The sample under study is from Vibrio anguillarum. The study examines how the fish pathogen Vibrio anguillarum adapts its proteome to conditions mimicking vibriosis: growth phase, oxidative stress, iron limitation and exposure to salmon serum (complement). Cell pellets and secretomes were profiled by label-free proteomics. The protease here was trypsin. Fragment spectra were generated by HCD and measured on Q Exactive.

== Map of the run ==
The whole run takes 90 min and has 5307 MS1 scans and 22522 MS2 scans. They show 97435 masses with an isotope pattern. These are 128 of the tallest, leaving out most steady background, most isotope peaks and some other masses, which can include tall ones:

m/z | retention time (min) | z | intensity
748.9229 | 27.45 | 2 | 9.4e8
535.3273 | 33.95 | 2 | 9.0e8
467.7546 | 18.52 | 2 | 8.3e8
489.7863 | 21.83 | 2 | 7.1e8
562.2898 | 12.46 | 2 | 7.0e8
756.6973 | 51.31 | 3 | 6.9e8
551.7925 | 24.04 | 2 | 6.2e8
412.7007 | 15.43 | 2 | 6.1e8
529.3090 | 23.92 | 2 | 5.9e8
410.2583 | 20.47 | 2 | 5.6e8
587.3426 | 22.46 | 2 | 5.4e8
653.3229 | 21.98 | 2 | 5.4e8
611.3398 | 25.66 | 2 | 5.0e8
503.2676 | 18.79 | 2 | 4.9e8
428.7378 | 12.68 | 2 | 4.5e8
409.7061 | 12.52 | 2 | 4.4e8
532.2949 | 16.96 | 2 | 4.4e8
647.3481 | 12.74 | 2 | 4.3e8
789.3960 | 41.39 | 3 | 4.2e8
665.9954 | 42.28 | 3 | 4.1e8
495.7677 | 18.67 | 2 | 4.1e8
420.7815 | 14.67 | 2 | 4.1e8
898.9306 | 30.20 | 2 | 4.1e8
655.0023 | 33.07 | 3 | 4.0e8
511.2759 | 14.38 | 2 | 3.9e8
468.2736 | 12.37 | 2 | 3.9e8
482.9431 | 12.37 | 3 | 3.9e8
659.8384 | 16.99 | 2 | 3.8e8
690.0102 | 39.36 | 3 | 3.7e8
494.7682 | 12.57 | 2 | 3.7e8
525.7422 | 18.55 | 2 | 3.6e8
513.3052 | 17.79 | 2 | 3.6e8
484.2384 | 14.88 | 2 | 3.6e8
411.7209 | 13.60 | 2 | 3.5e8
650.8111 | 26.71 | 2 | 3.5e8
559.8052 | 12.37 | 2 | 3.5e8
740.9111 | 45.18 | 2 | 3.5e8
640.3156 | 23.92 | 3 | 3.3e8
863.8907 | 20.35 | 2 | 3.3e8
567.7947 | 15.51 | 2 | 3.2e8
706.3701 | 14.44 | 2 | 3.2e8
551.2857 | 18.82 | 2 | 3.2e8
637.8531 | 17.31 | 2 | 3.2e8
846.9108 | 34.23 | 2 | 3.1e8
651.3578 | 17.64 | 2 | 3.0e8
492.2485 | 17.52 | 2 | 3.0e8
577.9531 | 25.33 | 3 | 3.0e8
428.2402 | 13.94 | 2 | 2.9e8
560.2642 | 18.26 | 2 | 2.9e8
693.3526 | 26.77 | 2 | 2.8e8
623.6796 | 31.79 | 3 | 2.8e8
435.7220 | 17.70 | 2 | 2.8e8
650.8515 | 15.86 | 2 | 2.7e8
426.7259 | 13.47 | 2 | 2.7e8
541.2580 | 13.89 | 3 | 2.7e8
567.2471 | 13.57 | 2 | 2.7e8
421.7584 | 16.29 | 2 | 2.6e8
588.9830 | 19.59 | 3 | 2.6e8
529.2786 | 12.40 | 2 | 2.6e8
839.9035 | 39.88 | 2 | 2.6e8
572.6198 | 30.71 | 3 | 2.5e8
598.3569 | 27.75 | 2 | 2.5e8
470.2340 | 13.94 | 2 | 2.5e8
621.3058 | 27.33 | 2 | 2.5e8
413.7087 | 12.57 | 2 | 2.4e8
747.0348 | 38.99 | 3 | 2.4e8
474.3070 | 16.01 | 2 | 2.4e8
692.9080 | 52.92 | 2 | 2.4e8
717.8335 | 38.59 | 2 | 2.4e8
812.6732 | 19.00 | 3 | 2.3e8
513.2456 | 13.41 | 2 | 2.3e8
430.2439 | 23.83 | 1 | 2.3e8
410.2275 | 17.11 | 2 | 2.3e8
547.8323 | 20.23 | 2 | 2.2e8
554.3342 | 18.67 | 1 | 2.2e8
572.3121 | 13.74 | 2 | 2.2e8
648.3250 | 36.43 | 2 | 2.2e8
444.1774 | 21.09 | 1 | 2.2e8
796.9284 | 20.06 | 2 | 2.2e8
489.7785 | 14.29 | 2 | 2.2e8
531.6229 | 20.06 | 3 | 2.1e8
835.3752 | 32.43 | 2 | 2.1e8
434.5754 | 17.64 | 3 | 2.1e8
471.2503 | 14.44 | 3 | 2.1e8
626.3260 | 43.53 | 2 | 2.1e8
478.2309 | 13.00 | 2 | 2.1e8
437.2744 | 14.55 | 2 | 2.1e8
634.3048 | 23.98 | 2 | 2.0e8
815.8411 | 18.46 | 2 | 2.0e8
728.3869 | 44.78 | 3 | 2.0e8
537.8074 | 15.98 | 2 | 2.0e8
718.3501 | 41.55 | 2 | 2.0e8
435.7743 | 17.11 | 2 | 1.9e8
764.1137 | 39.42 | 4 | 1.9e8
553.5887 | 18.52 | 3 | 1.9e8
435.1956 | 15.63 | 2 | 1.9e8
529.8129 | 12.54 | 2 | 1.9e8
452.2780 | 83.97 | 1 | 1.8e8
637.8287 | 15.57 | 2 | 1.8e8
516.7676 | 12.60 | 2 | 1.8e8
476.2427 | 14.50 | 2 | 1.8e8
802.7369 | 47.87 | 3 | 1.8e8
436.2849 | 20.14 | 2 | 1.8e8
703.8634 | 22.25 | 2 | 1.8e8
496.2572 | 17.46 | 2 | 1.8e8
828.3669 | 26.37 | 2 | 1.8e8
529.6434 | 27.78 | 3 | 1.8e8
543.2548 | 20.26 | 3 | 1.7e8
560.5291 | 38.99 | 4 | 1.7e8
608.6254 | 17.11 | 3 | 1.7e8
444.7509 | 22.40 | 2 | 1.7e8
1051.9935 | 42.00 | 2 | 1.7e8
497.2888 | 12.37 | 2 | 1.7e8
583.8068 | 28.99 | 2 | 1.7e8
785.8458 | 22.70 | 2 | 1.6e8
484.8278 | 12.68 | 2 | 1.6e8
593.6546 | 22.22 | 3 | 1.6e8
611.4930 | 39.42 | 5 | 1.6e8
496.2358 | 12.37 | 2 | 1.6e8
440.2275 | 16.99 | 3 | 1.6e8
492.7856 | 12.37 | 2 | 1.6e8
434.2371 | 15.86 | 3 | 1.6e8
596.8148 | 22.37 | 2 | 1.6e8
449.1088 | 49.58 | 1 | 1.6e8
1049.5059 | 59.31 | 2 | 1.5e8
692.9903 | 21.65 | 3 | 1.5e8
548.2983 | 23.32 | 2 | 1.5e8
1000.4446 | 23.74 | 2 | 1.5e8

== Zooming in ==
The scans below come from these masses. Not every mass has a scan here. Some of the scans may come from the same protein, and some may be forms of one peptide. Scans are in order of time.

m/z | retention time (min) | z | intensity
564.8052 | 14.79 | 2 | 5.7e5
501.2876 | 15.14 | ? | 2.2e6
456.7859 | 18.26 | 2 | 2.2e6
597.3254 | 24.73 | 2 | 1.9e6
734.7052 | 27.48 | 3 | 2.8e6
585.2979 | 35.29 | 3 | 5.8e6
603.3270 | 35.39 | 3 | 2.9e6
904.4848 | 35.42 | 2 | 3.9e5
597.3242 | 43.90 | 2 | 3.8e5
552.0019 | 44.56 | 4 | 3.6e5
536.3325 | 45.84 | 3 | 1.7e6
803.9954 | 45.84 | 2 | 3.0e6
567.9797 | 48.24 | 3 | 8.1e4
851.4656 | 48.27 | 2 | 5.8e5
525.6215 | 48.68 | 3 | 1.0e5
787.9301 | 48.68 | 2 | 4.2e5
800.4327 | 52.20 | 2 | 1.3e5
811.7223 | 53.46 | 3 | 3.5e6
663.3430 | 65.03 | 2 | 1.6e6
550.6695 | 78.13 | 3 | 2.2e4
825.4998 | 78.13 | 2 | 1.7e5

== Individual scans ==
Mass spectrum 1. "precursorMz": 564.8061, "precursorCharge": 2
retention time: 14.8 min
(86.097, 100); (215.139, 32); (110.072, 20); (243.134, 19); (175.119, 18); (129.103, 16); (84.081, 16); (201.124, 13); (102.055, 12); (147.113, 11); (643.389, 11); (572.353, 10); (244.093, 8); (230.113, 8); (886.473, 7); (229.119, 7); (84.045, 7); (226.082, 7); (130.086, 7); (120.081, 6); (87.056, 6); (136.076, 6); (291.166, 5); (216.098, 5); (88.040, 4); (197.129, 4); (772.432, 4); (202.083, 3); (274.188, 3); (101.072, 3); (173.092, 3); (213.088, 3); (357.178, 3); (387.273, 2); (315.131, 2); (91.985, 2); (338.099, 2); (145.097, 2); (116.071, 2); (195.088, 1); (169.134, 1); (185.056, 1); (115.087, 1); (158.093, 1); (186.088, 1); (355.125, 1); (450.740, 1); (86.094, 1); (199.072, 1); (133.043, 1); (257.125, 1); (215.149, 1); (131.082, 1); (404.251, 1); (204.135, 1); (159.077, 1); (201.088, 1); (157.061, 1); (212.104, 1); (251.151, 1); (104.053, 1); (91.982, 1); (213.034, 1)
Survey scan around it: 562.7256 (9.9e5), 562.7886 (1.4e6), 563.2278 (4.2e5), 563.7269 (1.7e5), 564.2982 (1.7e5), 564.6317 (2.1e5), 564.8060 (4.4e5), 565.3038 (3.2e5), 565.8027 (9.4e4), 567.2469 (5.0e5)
Fragment assignments: 175.119 -> y(1) +R, 274.188 -> y(2) +V, 387.273 -> y(3) +L, 572.353 -> y(5) +GQ, 643.389 -> y(6) +A, 772.432 -> y(7) +E, 886.473 -> y(8) +N, 243.134 -> b(2) +IE, 357.178 -> b(3) +N, 158.093 -> y(1)-NH3, 215.139 -> a(2), 173.092 -> int(EA-CO), 186.088 -> int(GQ), 201.088 -> int(EA), 216.098 -> int(EN-CO), 226.082 -> int(EN-H2O), 244.093 -> int(EN), 257.125 -> int(AGQ), 315.131 -> int(NEA), 84.045 -> imm E-H2O, 86.097 -> imm L/I, 87.056 -> imm N, 101.072 -> imm Q, 102.055 -> imm E
Matches:
* IENEAGQLVR (prob. 0.99)
Protein: Basal-body rod modification protein FlgD (flgD, A0A191W5M8)

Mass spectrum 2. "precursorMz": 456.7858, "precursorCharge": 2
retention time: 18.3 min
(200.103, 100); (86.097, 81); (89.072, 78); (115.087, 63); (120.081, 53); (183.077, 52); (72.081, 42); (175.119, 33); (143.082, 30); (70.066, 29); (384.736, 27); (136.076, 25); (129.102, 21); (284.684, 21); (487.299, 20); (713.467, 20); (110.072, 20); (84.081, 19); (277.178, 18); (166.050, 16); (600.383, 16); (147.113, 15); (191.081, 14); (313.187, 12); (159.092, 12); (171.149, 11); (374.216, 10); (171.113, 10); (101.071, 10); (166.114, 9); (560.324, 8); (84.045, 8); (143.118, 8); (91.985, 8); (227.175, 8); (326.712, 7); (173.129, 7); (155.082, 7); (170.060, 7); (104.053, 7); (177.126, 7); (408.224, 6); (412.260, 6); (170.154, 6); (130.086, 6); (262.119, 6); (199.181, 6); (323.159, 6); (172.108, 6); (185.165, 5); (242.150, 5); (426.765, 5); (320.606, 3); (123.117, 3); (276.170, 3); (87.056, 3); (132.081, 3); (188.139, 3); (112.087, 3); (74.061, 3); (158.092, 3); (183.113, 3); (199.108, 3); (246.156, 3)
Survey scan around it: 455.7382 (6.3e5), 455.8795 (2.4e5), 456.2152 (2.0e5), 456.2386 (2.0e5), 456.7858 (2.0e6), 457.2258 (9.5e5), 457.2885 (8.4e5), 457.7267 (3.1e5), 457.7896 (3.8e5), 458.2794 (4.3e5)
Fragment assignments: 175.119 -> y(1) +R, 246.156 -> y(2) +A, 374.216 -> y(3) +Q, 487.299 -> y(4) +L, 600.383 -> y(5) +L, 713.467 -> y(6) +L, 200.103 -> b(2) +AQ, 313.187 -> b(3) +L, 158.092 -> y(1)-NH3, 183.077 -> b(2)-NH3, 172.108 -> a(2), 84.045 -> imm Q-NH3, 86.097 -> imm L/I, 101.071 -> imm Q, 112.087 -> imm R-NH3
Matches:
* AQLLLQAR (prob. 0.90)
Protein: VWA domain-containing protein (EAY07_14140, A0ABD4KNJ5)

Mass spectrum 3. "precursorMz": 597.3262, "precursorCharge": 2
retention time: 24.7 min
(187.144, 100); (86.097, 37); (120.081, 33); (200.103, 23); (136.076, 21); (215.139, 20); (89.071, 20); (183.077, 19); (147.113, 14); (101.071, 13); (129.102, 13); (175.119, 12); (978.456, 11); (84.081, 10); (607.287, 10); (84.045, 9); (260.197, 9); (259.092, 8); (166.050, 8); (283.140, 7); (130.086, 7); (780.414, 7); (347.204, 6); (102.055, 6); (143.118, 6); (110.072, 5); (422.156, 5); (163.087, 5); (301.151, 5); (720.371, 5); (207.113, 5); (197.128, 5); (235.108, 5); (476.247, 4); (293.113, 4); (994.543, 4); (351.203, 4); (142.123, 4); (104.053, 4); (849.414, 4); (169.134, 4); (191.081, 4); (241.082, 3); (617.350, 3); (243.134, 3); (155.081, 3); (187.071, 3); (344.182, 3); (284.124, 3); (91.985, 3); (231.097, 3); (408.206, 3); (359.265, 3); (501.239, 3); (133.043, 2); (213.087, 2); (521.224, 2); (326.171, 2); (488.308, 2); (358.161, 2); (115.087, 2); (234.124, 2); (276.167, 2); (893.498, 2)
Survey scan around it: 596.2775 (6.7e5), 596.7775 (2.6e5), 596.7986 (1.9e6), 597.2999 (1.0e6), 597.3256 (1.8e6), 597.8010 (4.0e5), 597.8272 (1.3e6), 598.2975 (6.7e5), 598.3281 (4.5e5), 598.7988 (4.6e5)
Fragment assignments: 147.113 -> y(1) +K, 260.197 -> y(2) +L, 359.265 -> y(3) +V, 488.308 -> y(4) +E, 617.350 -> y(5) +E, 780.414 -> y(6) +Y, 893.498 -> y(7) +L, 994.543 -> y(8) +T, 200.103 -> b(2) +AQ, 301.151 -> b(3) +T, 129.102 -> y(1)-H2O, 130.086 -> y(1)-NH3, 183.077 -> b(2)-NH3, 283.140 -> b(3)-H2O, 284.124 -> b(3)-NH3, 358.161 -> int(EEV), 422.156 -> int(YEE), 521.224 -> int(YEEV), 84.045 -> imm E-H2O, 84.081 -> imm K-NH3, 86.097 -> imm L/I, 101.071 -> imm Q, 102.055 -> imm E, 136.076 -> imm Y
Matches:
* AQTLYEEVLK (prob. 0.99)
Protein: VWA domain-containing protein (EAY07_14140, A0ABD4KNJ5)

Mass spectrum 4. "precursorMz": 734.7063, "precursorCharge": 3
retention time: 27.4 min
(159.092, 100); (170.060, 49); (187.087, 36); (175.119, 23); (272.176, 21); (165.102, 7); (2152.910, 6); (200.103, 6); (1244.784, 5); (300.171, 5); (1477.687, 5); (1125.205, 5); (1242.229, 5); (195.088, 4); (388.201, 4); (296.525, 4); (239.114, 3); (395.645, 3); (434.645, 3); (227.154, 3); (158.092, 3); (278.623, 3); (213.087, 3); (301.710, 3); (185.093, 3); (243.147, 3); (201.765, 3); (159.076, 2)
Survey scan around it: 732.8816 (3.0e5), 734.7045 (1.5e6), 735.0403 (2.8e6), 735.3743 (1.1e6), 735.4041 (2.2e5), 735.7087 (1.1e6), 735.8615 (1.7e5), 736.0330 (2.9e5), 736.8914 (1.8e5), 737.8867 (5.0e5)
Fragment assignments: -
Matches: no reliable match

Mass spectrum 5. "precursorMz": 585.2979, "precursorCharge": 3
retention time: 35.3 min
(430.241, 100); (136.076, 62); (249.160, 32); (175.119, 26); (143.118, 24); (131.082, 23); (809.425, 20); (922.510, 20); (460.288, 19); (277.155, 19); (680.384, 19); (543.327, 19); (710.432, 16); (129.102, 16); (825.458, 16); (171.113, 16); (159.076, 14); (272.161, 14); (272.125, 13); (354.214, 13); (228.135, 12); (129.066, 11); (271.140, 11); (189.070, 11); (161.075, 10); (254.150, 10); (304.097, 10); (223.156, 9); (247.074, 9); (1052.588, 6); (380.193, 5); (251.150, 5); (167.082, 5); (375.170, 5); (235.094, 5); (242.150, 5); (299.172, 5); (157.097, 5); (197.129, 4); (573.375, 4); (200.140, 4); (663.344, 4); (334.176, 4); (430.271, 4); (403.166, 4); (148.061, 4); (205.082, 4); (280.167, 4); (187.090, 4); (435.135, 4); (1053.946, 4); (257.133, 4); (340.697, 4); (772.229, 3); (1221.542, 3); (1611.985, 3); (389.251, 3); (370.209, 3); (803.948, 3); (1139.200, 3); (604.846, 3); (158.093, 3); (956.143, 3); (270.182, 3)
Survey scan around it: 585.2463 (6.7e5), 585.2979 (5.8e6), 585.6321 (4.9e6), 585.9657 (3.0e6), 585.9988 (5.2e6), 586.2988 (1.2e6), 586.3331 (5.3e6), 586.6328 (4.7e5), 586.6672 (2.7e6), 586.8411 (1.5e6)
Fragment assignments: 175.119 -> y(1) +R, 430.241 -> y(4) +PSA, 543.327 -> y(5) +I, 680.384 -> y(6) +H, 340.697 -> y(6) 2+, 809.425 -> y(7) +E, 922.510 -> y(8) +L, 129.066 -> b(2) +AG, 242.150 -> b(3) +L, 299.172 -> b(4) +G, 158.093 -> y(1)-NH3, 228.135 -> int(GLG), 270.182 -> int(GVL), 272.125 -> int(DGV), 304.097 -> int(MDG), 380.193 -> int(LEH), 403.166 -> int(MDGV), 435.135 -> int(GMMD)
Matches:
* AGLGMMDGVLEHIPSAR (prob. 0.99)
Protein: Uracil phosphoribosyltransferase (upp, A0A241PSB1)
Probably mixed in: SAIYLGVNIDHIATLR, 3+, precursor 586.00. Ions: 159.076 -> b(2), 272.161 -> b(3), 389.251 -> y(3), 460.288 -> y(4), 573.375 -> y(5), 710.432 -> y(6), 825.458 -> y(7), 1052.588 -> y(9)

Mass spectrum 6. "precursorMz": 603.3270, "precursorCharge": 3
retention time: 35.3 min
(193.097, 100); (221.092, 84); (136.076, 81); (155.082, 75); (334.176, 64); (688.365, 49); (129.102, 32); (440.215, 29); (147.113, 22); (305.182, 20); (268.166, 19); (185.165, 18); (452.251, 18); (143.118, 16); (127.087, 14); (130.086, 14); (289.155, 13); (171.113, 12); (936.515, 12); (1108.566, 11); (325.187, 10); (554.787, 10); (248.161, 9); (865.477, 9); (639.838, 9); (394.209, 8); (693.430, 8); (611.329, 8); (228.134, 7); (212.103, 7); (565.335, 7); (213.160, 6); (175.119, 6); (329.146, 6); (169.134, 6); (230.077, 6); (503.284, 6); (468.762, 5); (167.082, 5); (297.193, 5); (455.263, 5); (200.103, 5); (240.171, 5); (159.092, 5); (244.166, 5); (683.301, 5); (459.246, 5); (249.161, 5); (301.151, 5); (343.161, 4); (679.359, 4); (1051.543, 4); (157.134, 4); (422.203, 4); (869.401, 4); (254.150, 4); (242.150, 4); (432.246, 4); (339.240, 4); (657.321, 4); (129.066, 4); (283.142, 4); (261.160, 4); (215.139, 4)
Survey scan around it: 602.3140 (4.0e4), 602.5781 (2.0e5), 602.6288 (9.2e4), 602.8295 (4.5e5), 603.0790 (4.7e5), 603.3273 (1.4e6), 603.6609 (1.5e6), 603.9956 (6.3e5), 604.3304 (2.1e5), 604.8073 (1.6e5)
Fragment assignments: 147.113 -> y(1) +K, 248.161 -> y(2) +T, 305.182 -> y(3) +G, 452.251 -> y(4) +F, 565.335 -> y(5) +I, 693.430 -> y(6) +K, 865.477 -> y(8) +GD, 936.515 -> y(9) +A, 468.762 -> y(9) 2+, 1051.543 -> y(10) +D, 1108.566 -> y(11) +G, 554.787 -> y(11) 2+, 611.329 -> y(12) 2+ +L, 639.838 -> y(13) 2+ +G, 688.365 -> y(14) 2+ +P, 221.092 -> b(2) +GY, 334.176 -> b(3) +I, 129.102 -> y(1)-H2O, 130.086 -> y(1)-NH3, 679.359 -> y(14)-H2O 2+, 193.097 -> a(2), 127.087 -> int(PG-CO), 129.066 -> int(AG), 143.118 -> int(GL-CO), 155.082 -> int(PG), 171.113 -> int(GL), 185.165 -> int(IV-CO), 213.160 -> int(IV), 228.134 -> int(GLG), 254.150 -> int(VPG), 261.160 -> int(IF), 268.166 -> int(PGL), 301.151 -> int(GDK), 325.187 -> int(PGLG), 343.161 -> int(GLGD), 440.215 -> int(PGLGD), 136.076 -> imm Y
Matches:
* GYIVPGLGDAGDKIFGTK (prob. 0.99)
Protein: Uracil phosphoribosyltransferase (upp, A0A241PSB1)

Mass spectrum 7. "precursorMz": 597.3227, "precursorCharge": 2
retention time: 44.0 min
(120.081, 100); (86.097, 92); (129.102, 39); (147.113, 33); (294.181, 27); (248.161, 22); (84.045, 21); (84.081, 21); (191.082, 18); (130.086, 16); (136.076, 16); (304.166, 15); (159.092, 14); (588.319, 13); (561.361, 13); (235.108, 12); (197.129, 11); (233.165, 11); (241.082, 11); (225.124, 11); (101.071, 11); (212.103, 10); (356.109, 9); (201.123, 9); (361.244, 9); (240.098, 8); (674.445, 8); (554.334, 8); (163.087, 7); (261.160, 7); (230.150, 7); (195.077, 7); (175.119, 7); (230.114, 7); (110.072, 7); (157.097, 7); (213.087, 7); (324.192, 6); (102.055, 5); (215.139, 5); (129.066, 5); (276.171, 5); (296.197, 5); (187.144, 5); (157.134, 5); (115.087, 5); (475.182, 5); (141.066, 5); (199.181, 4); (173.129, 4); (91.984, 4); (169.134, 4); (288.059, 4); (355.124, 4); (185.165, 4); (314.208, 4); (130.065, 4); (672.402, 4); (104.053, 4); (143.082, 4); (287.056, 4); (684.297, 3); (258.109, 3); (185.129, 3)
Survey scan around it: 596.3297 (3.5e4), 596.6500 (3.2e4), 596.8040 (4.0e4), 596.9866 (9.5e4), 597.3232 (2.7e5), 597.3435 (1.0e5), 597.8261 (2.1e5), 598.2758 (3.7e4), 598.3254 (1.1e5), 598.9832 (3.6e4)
Fragment assignments: 147.113 -> y(1) +K, 248.161 -> y(2) +T, 361.244 -> y(3) +L, 561.361 -> y(5) +SL, 674.445 -> y(6) +L, 258.109 -> b(2) +QE, 129.102 -> y(1)-H2O, 130.086 -> y(1)-NH3, 230.150 -> y(2)-H2O, 240.098 -> b(2)-H2O, 241.082 -> b(2)-NH3, 355.124 -> b(3)-H2O, 356.109 -> b(3)-NH3, 101.071 -> a(1), 230.114 -> a(2), 588.319 -> prec-H2O 2+, 173.129 -> int(LS-CO), 187.144 -> int(LT-CO), 197.129 -> int(LT-H2O), 201.123 -> int(LS), 215.139 -> int(LT), 233.165 -> int(FL-CO), 261.160 -> int(FL), 296.197 -> int(LSL-H2O), 314.208 -> int(LSL), 84.045 -> imm E-H2O, 84.081 -> imm K-NH3, 86.097 -> imm L/I, 102.055 -> imm E, 120.081 -> imm F
Matches:
* QEDFLSLLTK (prob. 0.90)
Protein: Basal-body rod modification protein FlgD (flgD, A0A191W5M8)

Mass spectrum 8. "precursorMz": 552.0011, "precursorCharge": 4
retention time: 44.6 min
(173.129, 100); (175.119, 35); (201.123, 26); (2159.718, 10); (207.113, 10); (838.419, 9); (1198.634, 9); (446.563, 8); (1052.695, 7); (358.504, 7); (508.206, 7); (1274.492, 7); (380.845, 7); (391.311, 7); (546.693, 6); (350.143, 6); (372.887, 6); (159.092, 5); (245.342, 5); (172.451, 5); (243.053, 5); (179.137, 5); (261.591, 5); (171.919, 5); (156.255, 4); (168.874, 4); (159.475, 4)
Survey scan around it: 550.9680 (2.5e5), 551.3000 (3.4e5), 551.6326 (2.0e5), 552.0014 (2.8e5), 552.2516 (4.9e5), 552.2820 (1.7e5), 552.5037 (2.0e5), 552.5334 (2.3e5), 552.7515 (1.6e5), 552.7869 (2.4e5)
Fragment assignments: -
Matches: no confident match

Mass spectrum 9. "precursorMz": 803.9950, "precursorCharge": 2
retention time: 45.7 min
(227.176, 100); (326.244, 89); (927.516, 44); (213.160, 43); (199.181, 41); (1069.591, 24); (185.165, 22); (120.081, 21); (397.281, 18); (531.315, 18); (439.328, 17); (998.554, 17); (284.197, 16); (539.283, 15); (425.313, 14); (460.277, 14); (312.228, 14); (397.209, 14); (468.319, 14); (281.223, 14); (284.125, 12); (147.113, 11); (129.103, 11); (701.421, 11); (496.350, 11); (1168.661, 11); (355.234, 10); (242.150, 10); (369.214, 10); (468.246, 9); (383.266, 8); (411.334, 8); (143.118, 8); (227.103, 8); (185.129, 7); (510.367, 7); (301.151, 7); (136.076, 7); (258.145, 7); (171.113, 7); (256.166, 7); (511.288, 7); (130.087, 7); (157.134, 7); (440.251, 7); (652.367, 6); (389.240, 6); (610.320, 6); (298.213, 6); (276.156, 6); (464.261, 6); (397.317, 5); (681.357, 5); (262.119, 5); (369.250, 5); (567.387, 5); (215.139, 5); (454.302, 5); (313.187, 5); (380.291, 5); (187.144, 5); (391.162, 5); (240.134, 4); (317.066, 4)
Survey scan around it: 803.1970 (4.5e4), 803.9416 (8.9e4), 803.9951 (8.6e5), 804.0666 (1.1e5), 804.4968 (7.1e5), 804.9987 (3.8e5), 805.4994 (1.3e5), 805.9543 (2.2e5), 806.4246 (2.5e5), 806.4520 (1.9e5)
Fragment assignments: 147.113 -> y(1) +K, 276.156 -> y(2) +E, 389.240 -> y(3) +L, 460.277 -> y(4) +A, 531.315 -> y(5) +A, 701.421 -> y(7) +GI, 927.516 -> y(9) +PE, 464.261 -> y(9) 2+, 998.554 -> y(10) +A, 1069.591 -> y(11) +A, 1168.661 -> y(12) +V, 227.176 -> b(2) +IL, 326.244 -> b(3) +V, 439.328 -> b(4) +L, 129.103 -> y(1)-H2O, 130.087 -> y(1)-NH3, 258.145 -> y(2)-H2O, 199.181 -> a(2), 411.334 -> a(4), 143.118 -> int(VA-CO), 157.134 -> int(IA-CO), 171.113 -> int(VA), 185.129 -> int(IA), 185.165 -> int(LV-CO), 213.160 -> int(LV), 227.103 -> int(PE), 240.134 -> int(AAP), 242.150 -> int(VAA), 256.166 -> int(IAA), 284.125 -> int(PEG), 284.197 -> int(LVA), 312.228 -> int(VLV), 313.187 -> int(GIAA), 355.234 -> int(LVAA), 369.250 -> int(IAAL), 383.266 -> int(VLVA), 397.209 -> int(PEGI), 425.313 -> int(LVLV), 468.246 -> int(PEGIA), 539.283 -> int(PEGIAA)
Matches:
* ILVLVAAPEGIAALEK (prob. 0.99)
Protein: Uracil phosphoribosyltransferase (upp, A0A241PSB1)

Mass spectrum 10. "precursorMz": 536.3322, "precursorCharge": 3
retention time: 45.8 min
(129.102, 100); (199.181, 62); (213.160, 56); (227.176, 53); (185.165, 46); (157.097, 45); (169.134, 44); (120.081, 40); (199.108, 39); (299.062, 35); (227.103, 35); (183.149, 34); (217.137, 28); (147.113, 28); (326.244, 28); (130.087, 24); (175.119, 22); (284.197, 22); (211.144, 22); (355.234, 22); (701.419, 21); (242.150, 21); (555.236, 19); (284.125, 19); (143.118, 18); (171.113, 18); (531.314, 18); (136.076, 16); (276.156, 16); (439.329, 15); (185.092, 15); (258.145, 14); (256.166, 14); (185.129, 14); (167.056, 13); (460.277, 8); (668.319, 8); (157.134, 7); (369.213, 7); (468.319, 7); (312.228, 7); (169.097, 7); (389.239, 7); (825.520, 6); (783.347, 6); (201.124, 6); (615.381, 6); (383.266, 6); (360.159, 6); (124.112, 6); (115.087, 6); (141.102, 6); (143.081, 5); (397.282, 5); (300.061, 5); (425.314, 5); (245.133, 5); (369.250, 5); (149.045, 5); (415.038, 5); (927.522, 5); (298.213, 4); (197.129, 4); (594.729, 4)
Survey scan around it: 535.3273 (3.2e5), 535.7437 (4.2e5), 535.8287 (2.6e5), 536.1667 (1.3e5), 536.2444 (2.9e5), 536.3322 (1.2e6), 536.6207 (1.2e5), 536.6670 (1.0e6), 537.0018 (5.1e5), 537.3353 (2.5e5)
The same neutral mass as scan 9, at another charge and at about the same time. The peaks in common include scan 9's b(4), y(1), y(2), y(3), y(4), y(5), y(7) and y(9).
Fragment assignments: 147.113 -> y(1) +K, 276.156 -> y(2) +E, 389.239 -> y(3) +L, 460.277 -> y(4) +A, 531.314 -> y(5) +A, 701.419 -> y(7) +GI, 927.522 -> y(9) +PE, 227.176 -> b(2) +IL, 326.244 -> b(3) +V, 439.329 -> b(4) +L, 129.102 -> y(1)-H2O, 130.087 -> y(1)-NH3, 258.145 -> y(2)-H2O, 199.181 -> a(2), 242.150 -> int(VAA), 256.166 -> int(IAA), 284.125 -> int(PEG), 284.197 -> int(LVA), 312.228 -> int(VLV), 355.234 -> int(LVAA), 369.250 -> int(IAAL), 383.266 -> int(VLVA), 425.314 -> int(LVLV)
Matches:
* ILVLVAAPEGIAALEK (prob. 0.99)
Protein: Uracil phosphoribosyltransferase (upp, A0A241PSB1)

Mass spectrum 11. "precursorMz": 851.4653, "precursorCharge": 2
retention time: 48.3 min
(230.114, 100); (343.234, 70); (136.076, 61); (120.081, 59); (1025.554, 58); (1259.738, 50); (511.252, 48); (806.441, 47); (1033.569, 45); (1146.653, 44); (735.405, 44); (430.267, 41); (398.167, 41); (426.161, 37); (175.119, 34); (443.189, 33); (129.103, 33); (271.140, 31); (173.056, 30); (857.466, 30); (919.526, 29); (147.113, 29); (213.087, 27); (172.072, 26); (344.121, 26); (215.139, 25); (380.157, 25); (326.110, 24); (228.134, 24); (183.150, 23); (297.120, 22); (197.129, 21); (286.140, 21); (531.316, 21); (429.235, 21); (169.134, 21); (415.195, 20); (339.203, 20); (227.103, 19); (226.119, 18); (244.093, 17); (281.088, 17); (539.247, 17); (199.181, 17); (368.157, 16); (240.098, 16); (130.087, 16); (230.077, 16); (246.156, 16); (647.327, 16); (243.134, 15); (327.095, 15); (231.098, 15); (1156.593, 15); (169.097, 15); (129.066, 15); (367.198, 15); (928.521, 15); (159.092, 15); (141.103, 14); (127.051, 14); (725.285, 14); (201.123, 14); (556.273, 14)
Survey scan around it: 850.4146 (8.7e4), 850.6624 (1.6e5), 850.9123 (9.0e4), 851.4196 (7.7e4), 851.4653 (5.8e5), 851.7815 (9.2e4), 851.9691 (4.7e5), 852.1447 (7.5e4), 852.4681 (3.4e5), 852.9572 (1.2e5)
Fragment assignments: 147.113 -> y(1) +K, 343.234 -> y(3) +PV, 430.267 -> y(4) +S, 531.316 -> y(5) +T, 735.405 -> y(7) +GF, 806.441 -> y(8) +A, 919.526 -> y(9) +L, 1033.569 -> y(10) +N, 1146.653 -> y(11) +L, 1259.738 -> y(12) +L, 173.056 -> b(2) +GD, 230.077 -> b(3) +G, 344.121 -> b(4) +N, 443.189 -> b(5) +V, 556.273 -> b(6) +L, 129.103 -> y(1)-H2O, 130.087 -> y(1)-NH3, 326.110 -> b(4)-H2O, 327.095 -> b(4)-NH3, 426.161 -> b(5)-NH3, 539.247 -> b(6)-NH3, 415.195 -> a(5), 129.066 -> int(AG), 169.134 -> int(PV-CO), 172.072 -> int(GN), 197.129 -> int(PV), 228.134 -> int(LN), 271.140 -> int(GNV), 286.140 -> int(TSP), 120.081 -> imm F
Matches:
* GDGNVLLNLAGFTSPVK (prob. 0.99)
Protein: Basal-body rod modification protein FlgD (flgD, A0A191W5M8)

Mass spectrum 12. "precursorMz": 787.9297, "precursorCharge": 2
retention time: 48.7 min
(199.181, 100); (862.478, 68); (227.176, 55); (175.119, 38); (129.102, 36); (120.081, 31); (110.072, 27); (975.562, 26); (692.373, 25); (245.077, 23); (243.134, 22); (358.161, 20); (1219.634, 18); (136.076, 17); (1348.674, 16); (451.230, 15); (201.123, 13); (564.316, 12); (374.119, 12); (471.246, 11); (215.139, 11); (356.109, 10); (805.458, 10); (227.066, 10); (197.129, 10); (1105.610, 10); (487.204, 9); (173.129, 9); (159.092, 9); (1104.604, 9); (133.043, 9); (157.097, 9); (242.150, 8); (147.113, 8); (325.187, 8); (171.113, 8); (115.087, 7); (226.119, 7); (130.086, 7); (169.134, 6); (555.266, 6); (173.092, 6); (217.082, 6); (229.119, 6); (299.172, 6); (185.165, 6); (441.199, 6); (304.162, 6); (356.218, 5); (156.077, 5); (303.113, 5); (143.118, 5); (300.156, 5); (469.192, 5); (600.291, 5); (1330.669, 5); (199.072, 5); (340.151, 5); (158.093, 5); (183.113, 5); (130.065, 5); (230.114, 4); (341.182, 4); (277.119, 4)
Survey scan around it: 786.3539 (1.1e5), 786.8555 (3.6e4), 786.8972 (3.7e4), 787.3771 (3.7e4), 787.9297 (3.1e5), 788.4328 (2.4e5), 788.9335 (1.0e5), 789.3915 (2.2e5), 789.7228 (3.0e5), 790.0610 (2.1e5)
Fragment assignments: 175.119 -> y(1) +R, 304.162 -> y(2) +E, 451.230 -> y(3) +F, 564.316 -> y(4) +I, 692.373 -> y(5) +Q, 805.458 -> y(6) +I, 862.478 -> y(7) +G, 975.562 -> y(8) +L, 1104.604 -> y(9) +E, 1219.634 -> y(10) +D, 1348.674 -> y(11) +E, 227.176 -> b(2) +LL, 356.218 -> b(3) +E, 471.246 -> b(4) +D, 600.291 -> b(5) +E, 158.093 -> y(1)-NH3, 1330.669 -> y(11)-H2O, 199.181 -> a(2), 143.118 -> int(LG-CO), 171.113 -> int(LG), 215.139 -> int(LE-CO), 217.082 -> int(ED-CO), 227.066 -> int(ED-H2O), 242.150 -> int(IQ), 243.134 -> int(LE), 245.077 -> int(ED), 277.119 -> int(FE), 299.172 -> int(GIQ), 300.156 -> int(ELG), 340.151 -> int(LED-H2O), 356.109 -> int(EDE-H2O), 358.161 -> int(LED), 374.119 -> int(EDE), 487.204 -> int(LEDE), 120.081 -> imm F, 1105.610 -> y(9) isotope
Matches:
* LLEDELGIQIFER (prob. 0.99)
Protein: HTH-type transcriptional regulator CysB (cysB, A0A191W312)

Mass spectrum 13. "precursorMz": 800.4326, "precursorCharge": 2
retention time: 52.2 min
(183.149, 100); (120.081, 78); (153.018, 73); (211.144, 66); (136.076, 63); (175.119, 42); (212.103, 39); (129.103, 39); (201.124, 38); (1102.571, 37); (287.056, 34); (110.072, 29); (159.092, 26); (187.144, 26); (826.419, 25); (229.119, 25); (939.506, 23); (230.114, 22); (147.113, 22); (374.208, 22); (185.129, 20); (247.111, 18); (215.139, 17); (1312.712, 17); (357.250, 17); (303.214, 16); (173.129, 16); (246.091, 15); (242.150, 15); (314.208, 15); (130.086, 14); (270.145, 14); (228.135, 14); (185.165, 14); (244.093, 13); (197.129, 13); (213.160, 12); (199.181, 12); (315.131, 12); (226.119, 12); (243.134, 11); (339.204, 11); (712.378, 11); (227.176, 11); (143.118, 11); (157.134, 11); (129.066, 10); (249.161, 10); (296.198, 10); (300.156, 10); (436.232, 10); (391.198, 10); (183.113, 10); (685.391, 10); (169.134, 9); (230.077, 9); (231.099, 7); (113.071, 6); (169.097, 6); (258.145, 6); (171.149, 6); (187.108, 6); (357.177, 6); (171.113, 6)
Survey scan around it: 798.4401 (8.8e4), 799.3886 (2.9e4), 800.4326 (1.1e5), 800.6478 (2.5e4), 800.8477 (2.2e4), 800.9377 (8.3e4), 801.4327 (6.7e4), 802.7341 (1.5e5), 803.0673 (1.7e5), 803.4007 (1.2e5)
Fragment assignments: 175.119 -> y(1) +R, 436.232 -> y(3) +FN, 712.378 -> y(5) +YL, 826.419 -> y(6) +N, 939.506 -> y(7) +L, 1102.571 -> y(8) +Y, 1312.712 -> y(10) +PI, 270.145 -> b(3)-H2O, 374.208 -> int(PIY), 391.198 -> int(YLN), 120.081 -> imm F, 136.076 -> imm Y
Matches:
* SSLPIYLNYLFNR (prob. 0.90)
* SLSPIYLNYLFNR (prob. 0.05)
Two adjacent residues could be the other way round.
Protein: Glycosyl transferase (PL14_12030, A0ABD4QW90)

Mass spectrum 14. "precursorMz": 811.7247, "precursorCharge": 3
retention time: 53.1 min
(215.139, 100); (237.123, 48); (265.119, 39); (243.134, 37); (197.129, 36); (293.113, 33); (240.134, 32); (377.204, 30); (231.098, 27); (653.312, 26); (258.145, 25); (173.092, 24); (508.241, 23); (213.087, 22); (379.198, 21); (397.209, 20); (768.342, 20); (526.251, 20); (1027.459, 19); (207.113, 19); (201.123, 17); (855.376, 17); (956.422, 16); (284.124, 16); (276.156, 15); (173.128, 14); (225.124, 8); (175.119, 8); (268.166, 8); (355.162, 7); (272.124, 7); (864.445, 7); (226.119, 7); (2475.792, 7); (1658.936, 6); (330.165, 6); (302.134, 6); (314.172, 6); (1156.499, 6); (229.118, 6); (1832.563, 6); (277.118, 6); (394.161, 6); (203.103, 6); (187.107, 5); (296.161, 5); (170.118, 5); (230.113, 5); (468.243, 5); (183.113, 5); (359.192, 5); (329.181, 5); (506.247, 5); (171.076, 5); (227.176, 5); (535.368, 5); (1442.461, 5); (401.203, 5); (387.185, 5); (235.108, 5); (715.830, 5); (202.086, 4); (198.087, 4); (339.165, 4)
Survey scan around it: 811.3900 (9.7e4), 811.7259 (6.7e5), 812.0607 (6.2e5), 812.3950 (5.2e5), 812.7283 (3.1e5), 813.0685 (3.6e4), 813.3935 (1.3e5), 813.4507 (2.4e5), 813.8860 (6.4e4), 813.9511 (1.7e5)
Fragment assignments: 276.156 -> y(2) +EK, 377.204 -> y(3) +T, 506.247 -> y(4) +E, 653.312 -> y(5) +F, 768.342 -> y(6) +D, 855.376 -> y(7) +S, 956.422 -> y(8) +T, 1027.459 -> y(9) +A, 1156.499 -> y(10) +E, 243.134 -> b(2) +EL, 314.172 -> b(3) +A, 258.145 -> y(2)-H2O, 359.192 -> y(3)-H2O, 225.124 -> b(2)-H2O, 296.161 -> b(3)-H2O, 397.209 -> b(4)-H2O, 526.251 -> b(5)-H2O, 215.139 -> a(2), 173.092 -> int(AT), 173.128 -> int(SL-CO), 183.113 -> int(SL-H2O), 201.123 -> int(SL), 203.103 -> int(TE-CO), 213.087 -> int(TE-H2O), 227.176 -> int(LL), 229.118 -> int(EV), 231.098 -> int(TE), 237.123 -> int(TY-CO), 265.119 -> int(TY), 277.118 -> int(FE), 284.124 -> int(ATE-H2O), 293.113 -> int(YE), 302.134 -> int(ATE), 330.165 -> int(TEV), 387.185 -> int(TEVG), 394.161 -> int(TYE), 401.203 -> int(ATEV)
Matches:
* ELATEVGSLLTYEATSDFETEK (prob. 0.99)
Protein: Uracil phosphoribosyltransferase (upp, A0A241PSB1)

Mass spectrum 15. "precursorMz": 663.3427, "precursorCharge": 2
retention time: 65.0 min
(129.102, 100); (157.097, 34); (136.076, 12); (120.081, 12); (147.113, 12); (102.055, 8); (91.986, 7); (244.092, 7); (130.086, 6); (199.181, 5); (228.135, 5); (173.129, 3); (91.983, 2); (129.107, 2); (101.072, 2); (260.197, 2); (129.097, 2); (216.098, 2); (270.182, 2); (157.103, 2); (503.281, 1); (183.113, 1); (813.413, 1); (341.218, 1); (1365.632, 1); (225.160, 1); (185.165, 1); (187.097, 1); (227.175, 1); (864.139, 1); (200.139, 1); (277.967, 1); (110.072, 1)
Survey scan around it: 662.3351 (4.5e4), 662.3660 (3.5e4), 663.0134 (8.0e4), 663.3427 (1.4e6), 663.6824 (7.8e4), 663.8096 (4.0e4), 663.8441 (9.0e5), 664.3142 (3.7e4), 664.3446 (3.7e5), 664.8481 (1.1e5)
Fragment assignments: -
Matches: unassigned

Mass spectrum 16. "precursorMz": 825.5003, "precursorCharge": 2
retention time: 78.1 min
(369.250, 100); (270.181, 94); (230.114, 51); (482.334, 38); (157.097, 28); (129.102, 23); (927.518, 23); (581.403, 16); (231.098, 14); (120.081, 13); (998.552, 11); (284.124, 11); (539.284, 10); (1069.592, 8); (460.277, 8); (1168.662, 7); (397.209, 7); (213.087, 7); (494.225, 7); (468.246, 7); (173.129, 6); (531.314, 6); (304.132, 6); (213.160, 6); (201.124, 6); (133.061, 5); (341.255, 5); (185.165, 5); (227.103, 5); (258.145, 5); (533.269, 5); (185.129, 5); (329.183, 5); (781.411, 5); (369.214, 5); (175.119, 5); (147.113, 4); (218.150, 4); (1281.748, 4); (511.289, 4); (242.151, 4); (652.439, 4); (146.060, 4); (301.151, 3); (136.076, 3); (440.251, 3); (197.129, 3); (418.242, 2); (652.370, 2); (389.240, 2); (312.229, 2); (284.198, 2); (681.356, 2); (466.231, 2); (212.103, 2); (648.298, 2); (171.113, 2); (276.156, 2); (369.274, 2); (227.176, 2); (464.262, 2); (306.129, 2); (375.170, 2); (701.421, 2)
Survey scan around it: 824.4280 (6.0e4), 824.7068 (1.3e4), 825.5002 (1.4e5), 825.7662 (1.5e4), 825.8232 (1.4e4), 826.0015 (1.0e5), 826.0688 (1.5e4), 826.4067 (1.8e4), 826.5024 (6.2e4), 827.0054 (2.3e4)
Compared with scan 9, the neutral mass is about 43.01 Da heavier. Recurring here: that scan's y(4), y(5), y(7), y(9), y(9) 2+, y(10), y(11) and y(12). Moved by the same mass: that scan's b(2) to 270.181, b(3) to 369.250, b(4) to 482.334.
Fragment assignments: 147.113 -> y(1) +K, 276.156 -> y(2) +E, 389.240 -> y(3) +L, 460.277 -> y(4) +A, 531.314 -> y(5) +A, 701.421 -> y(7) +GI, 927.518 -> y(9) +PE, 464.262 -> y(9) 2+, 998.552 -> y(10) +A, 1069.592 -> y(11) +A, 1168.662 -> y(12) +V, 1281.748 -> y(13) +L, 157.097 -> b(1) +[+43.0058]-I, 270.181 -> b(2) +L, 369.250 -> b(3) +V, 482.334 -> b(4) +L, 581.403 -> b(5) +V, 652.439 -> b(6) +A, 258.145 -> y(2)-H2O, 129.102 -> a(1), 341.255 -> a(3), 171.113 -> int(VA), 185.129 -> int(IA), 185.165 -> int(LV-CO), 213.160 -> int(LV), 227.103 -> int(PE), 242.151 -> int(VAA), 284.124 -> int(PEG), 284.198 -> int(LVA), 312.229 -> int(VLV), 397.209 -> int(PEGI), 468.246 -> int(PEGIA), 539.284 -> int(PEGIAA)
Matches:
* [+43.0058]-ILVLVAAPEGIAALEK (prob. 0.90)
Protein: Uracil phosphoribosyltransferase (upp, A0A241PSB1)

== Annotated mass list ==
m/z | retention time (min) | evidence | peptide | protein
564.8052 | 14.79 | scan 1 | IENEAGQLVR | flgD
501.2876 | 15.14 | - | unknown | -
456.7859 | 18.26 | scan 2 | AQLLLQAR | VWA domain-containing protein (A0ABD4KNJ5)
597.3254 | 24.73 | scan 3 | AQTLYEEVLK | VWA domain-containing protein (A0ABD4KNJ5)
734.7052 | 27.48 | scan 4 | unknown | -
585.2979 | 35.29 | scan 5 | AGLGMMDGVLEHIPSAR | upp
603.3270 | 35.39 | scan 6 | GYIVPGLGDAGDKIFGTK | upp
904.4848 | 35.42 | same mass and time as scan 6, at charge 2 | GYIVPGLGDAGDKIFGTK | upp
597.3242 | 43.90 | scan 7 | QEDFLSLLTK | flgD
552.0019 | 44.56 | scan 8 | unknown | -
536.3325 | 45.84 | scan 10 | ILVLVAAPEGIAALEK | upp
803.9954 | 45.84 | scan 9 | ILVLVAAPEGIAALEK | upp
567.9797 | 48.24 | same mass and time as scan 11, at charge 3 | GDGNVLLNLAGFTSPVK | flgD
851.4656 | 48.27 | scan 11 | GDGNVLLNLAGFTSPVK | flgD
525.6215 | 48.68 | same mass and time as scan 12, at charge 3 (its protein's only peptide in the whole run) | LLEDELGIQIFER | cysB (rests on one peptide)
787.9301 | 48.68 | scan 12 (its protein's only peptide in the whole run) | LLEDELGIQIFER | cysB (rests on one peptide)
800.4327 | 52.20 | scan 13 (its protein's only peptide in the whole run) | SSLPIYLNYLFNR | Glycosyl transferase (A0ABD4QW90) (rests on one peptide)
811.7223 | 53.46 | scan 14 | ELATEVGSLLTYEATSDFETEK | upp
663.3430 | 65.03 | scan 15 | unknown | -
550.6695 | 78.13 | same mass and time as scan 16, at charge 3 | [+43.0058]-ILVLVAAPEGIAALEK | upp
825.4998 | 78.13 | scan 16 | [+43.0058]-ILVLVAAPEGIAALEK | upp

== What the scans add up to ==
- Scans 1, 7 and 11: 3 peptides of Basal-body rod modification protein FlgD (flgD, A0A191W5M8). These scans cover residues 38-47, 138-147 and 209-225 of its 235 residues.
- Scans 2 and 3: 2 peptides of VWA domain-containing protein (EAY07_14140, A0ABD4KNJ5). These scans cover residues 416-425 and 613-620 of its 637 residues.
- Scans 5, 6, 9, 10, 14 and 16: 4 peptides of Uracil phosphoribosyltransferase (upp, A0A241PSB1). These scans cover residues 36-57, 85-101, 162-177 and 197-214 of its 214 residues.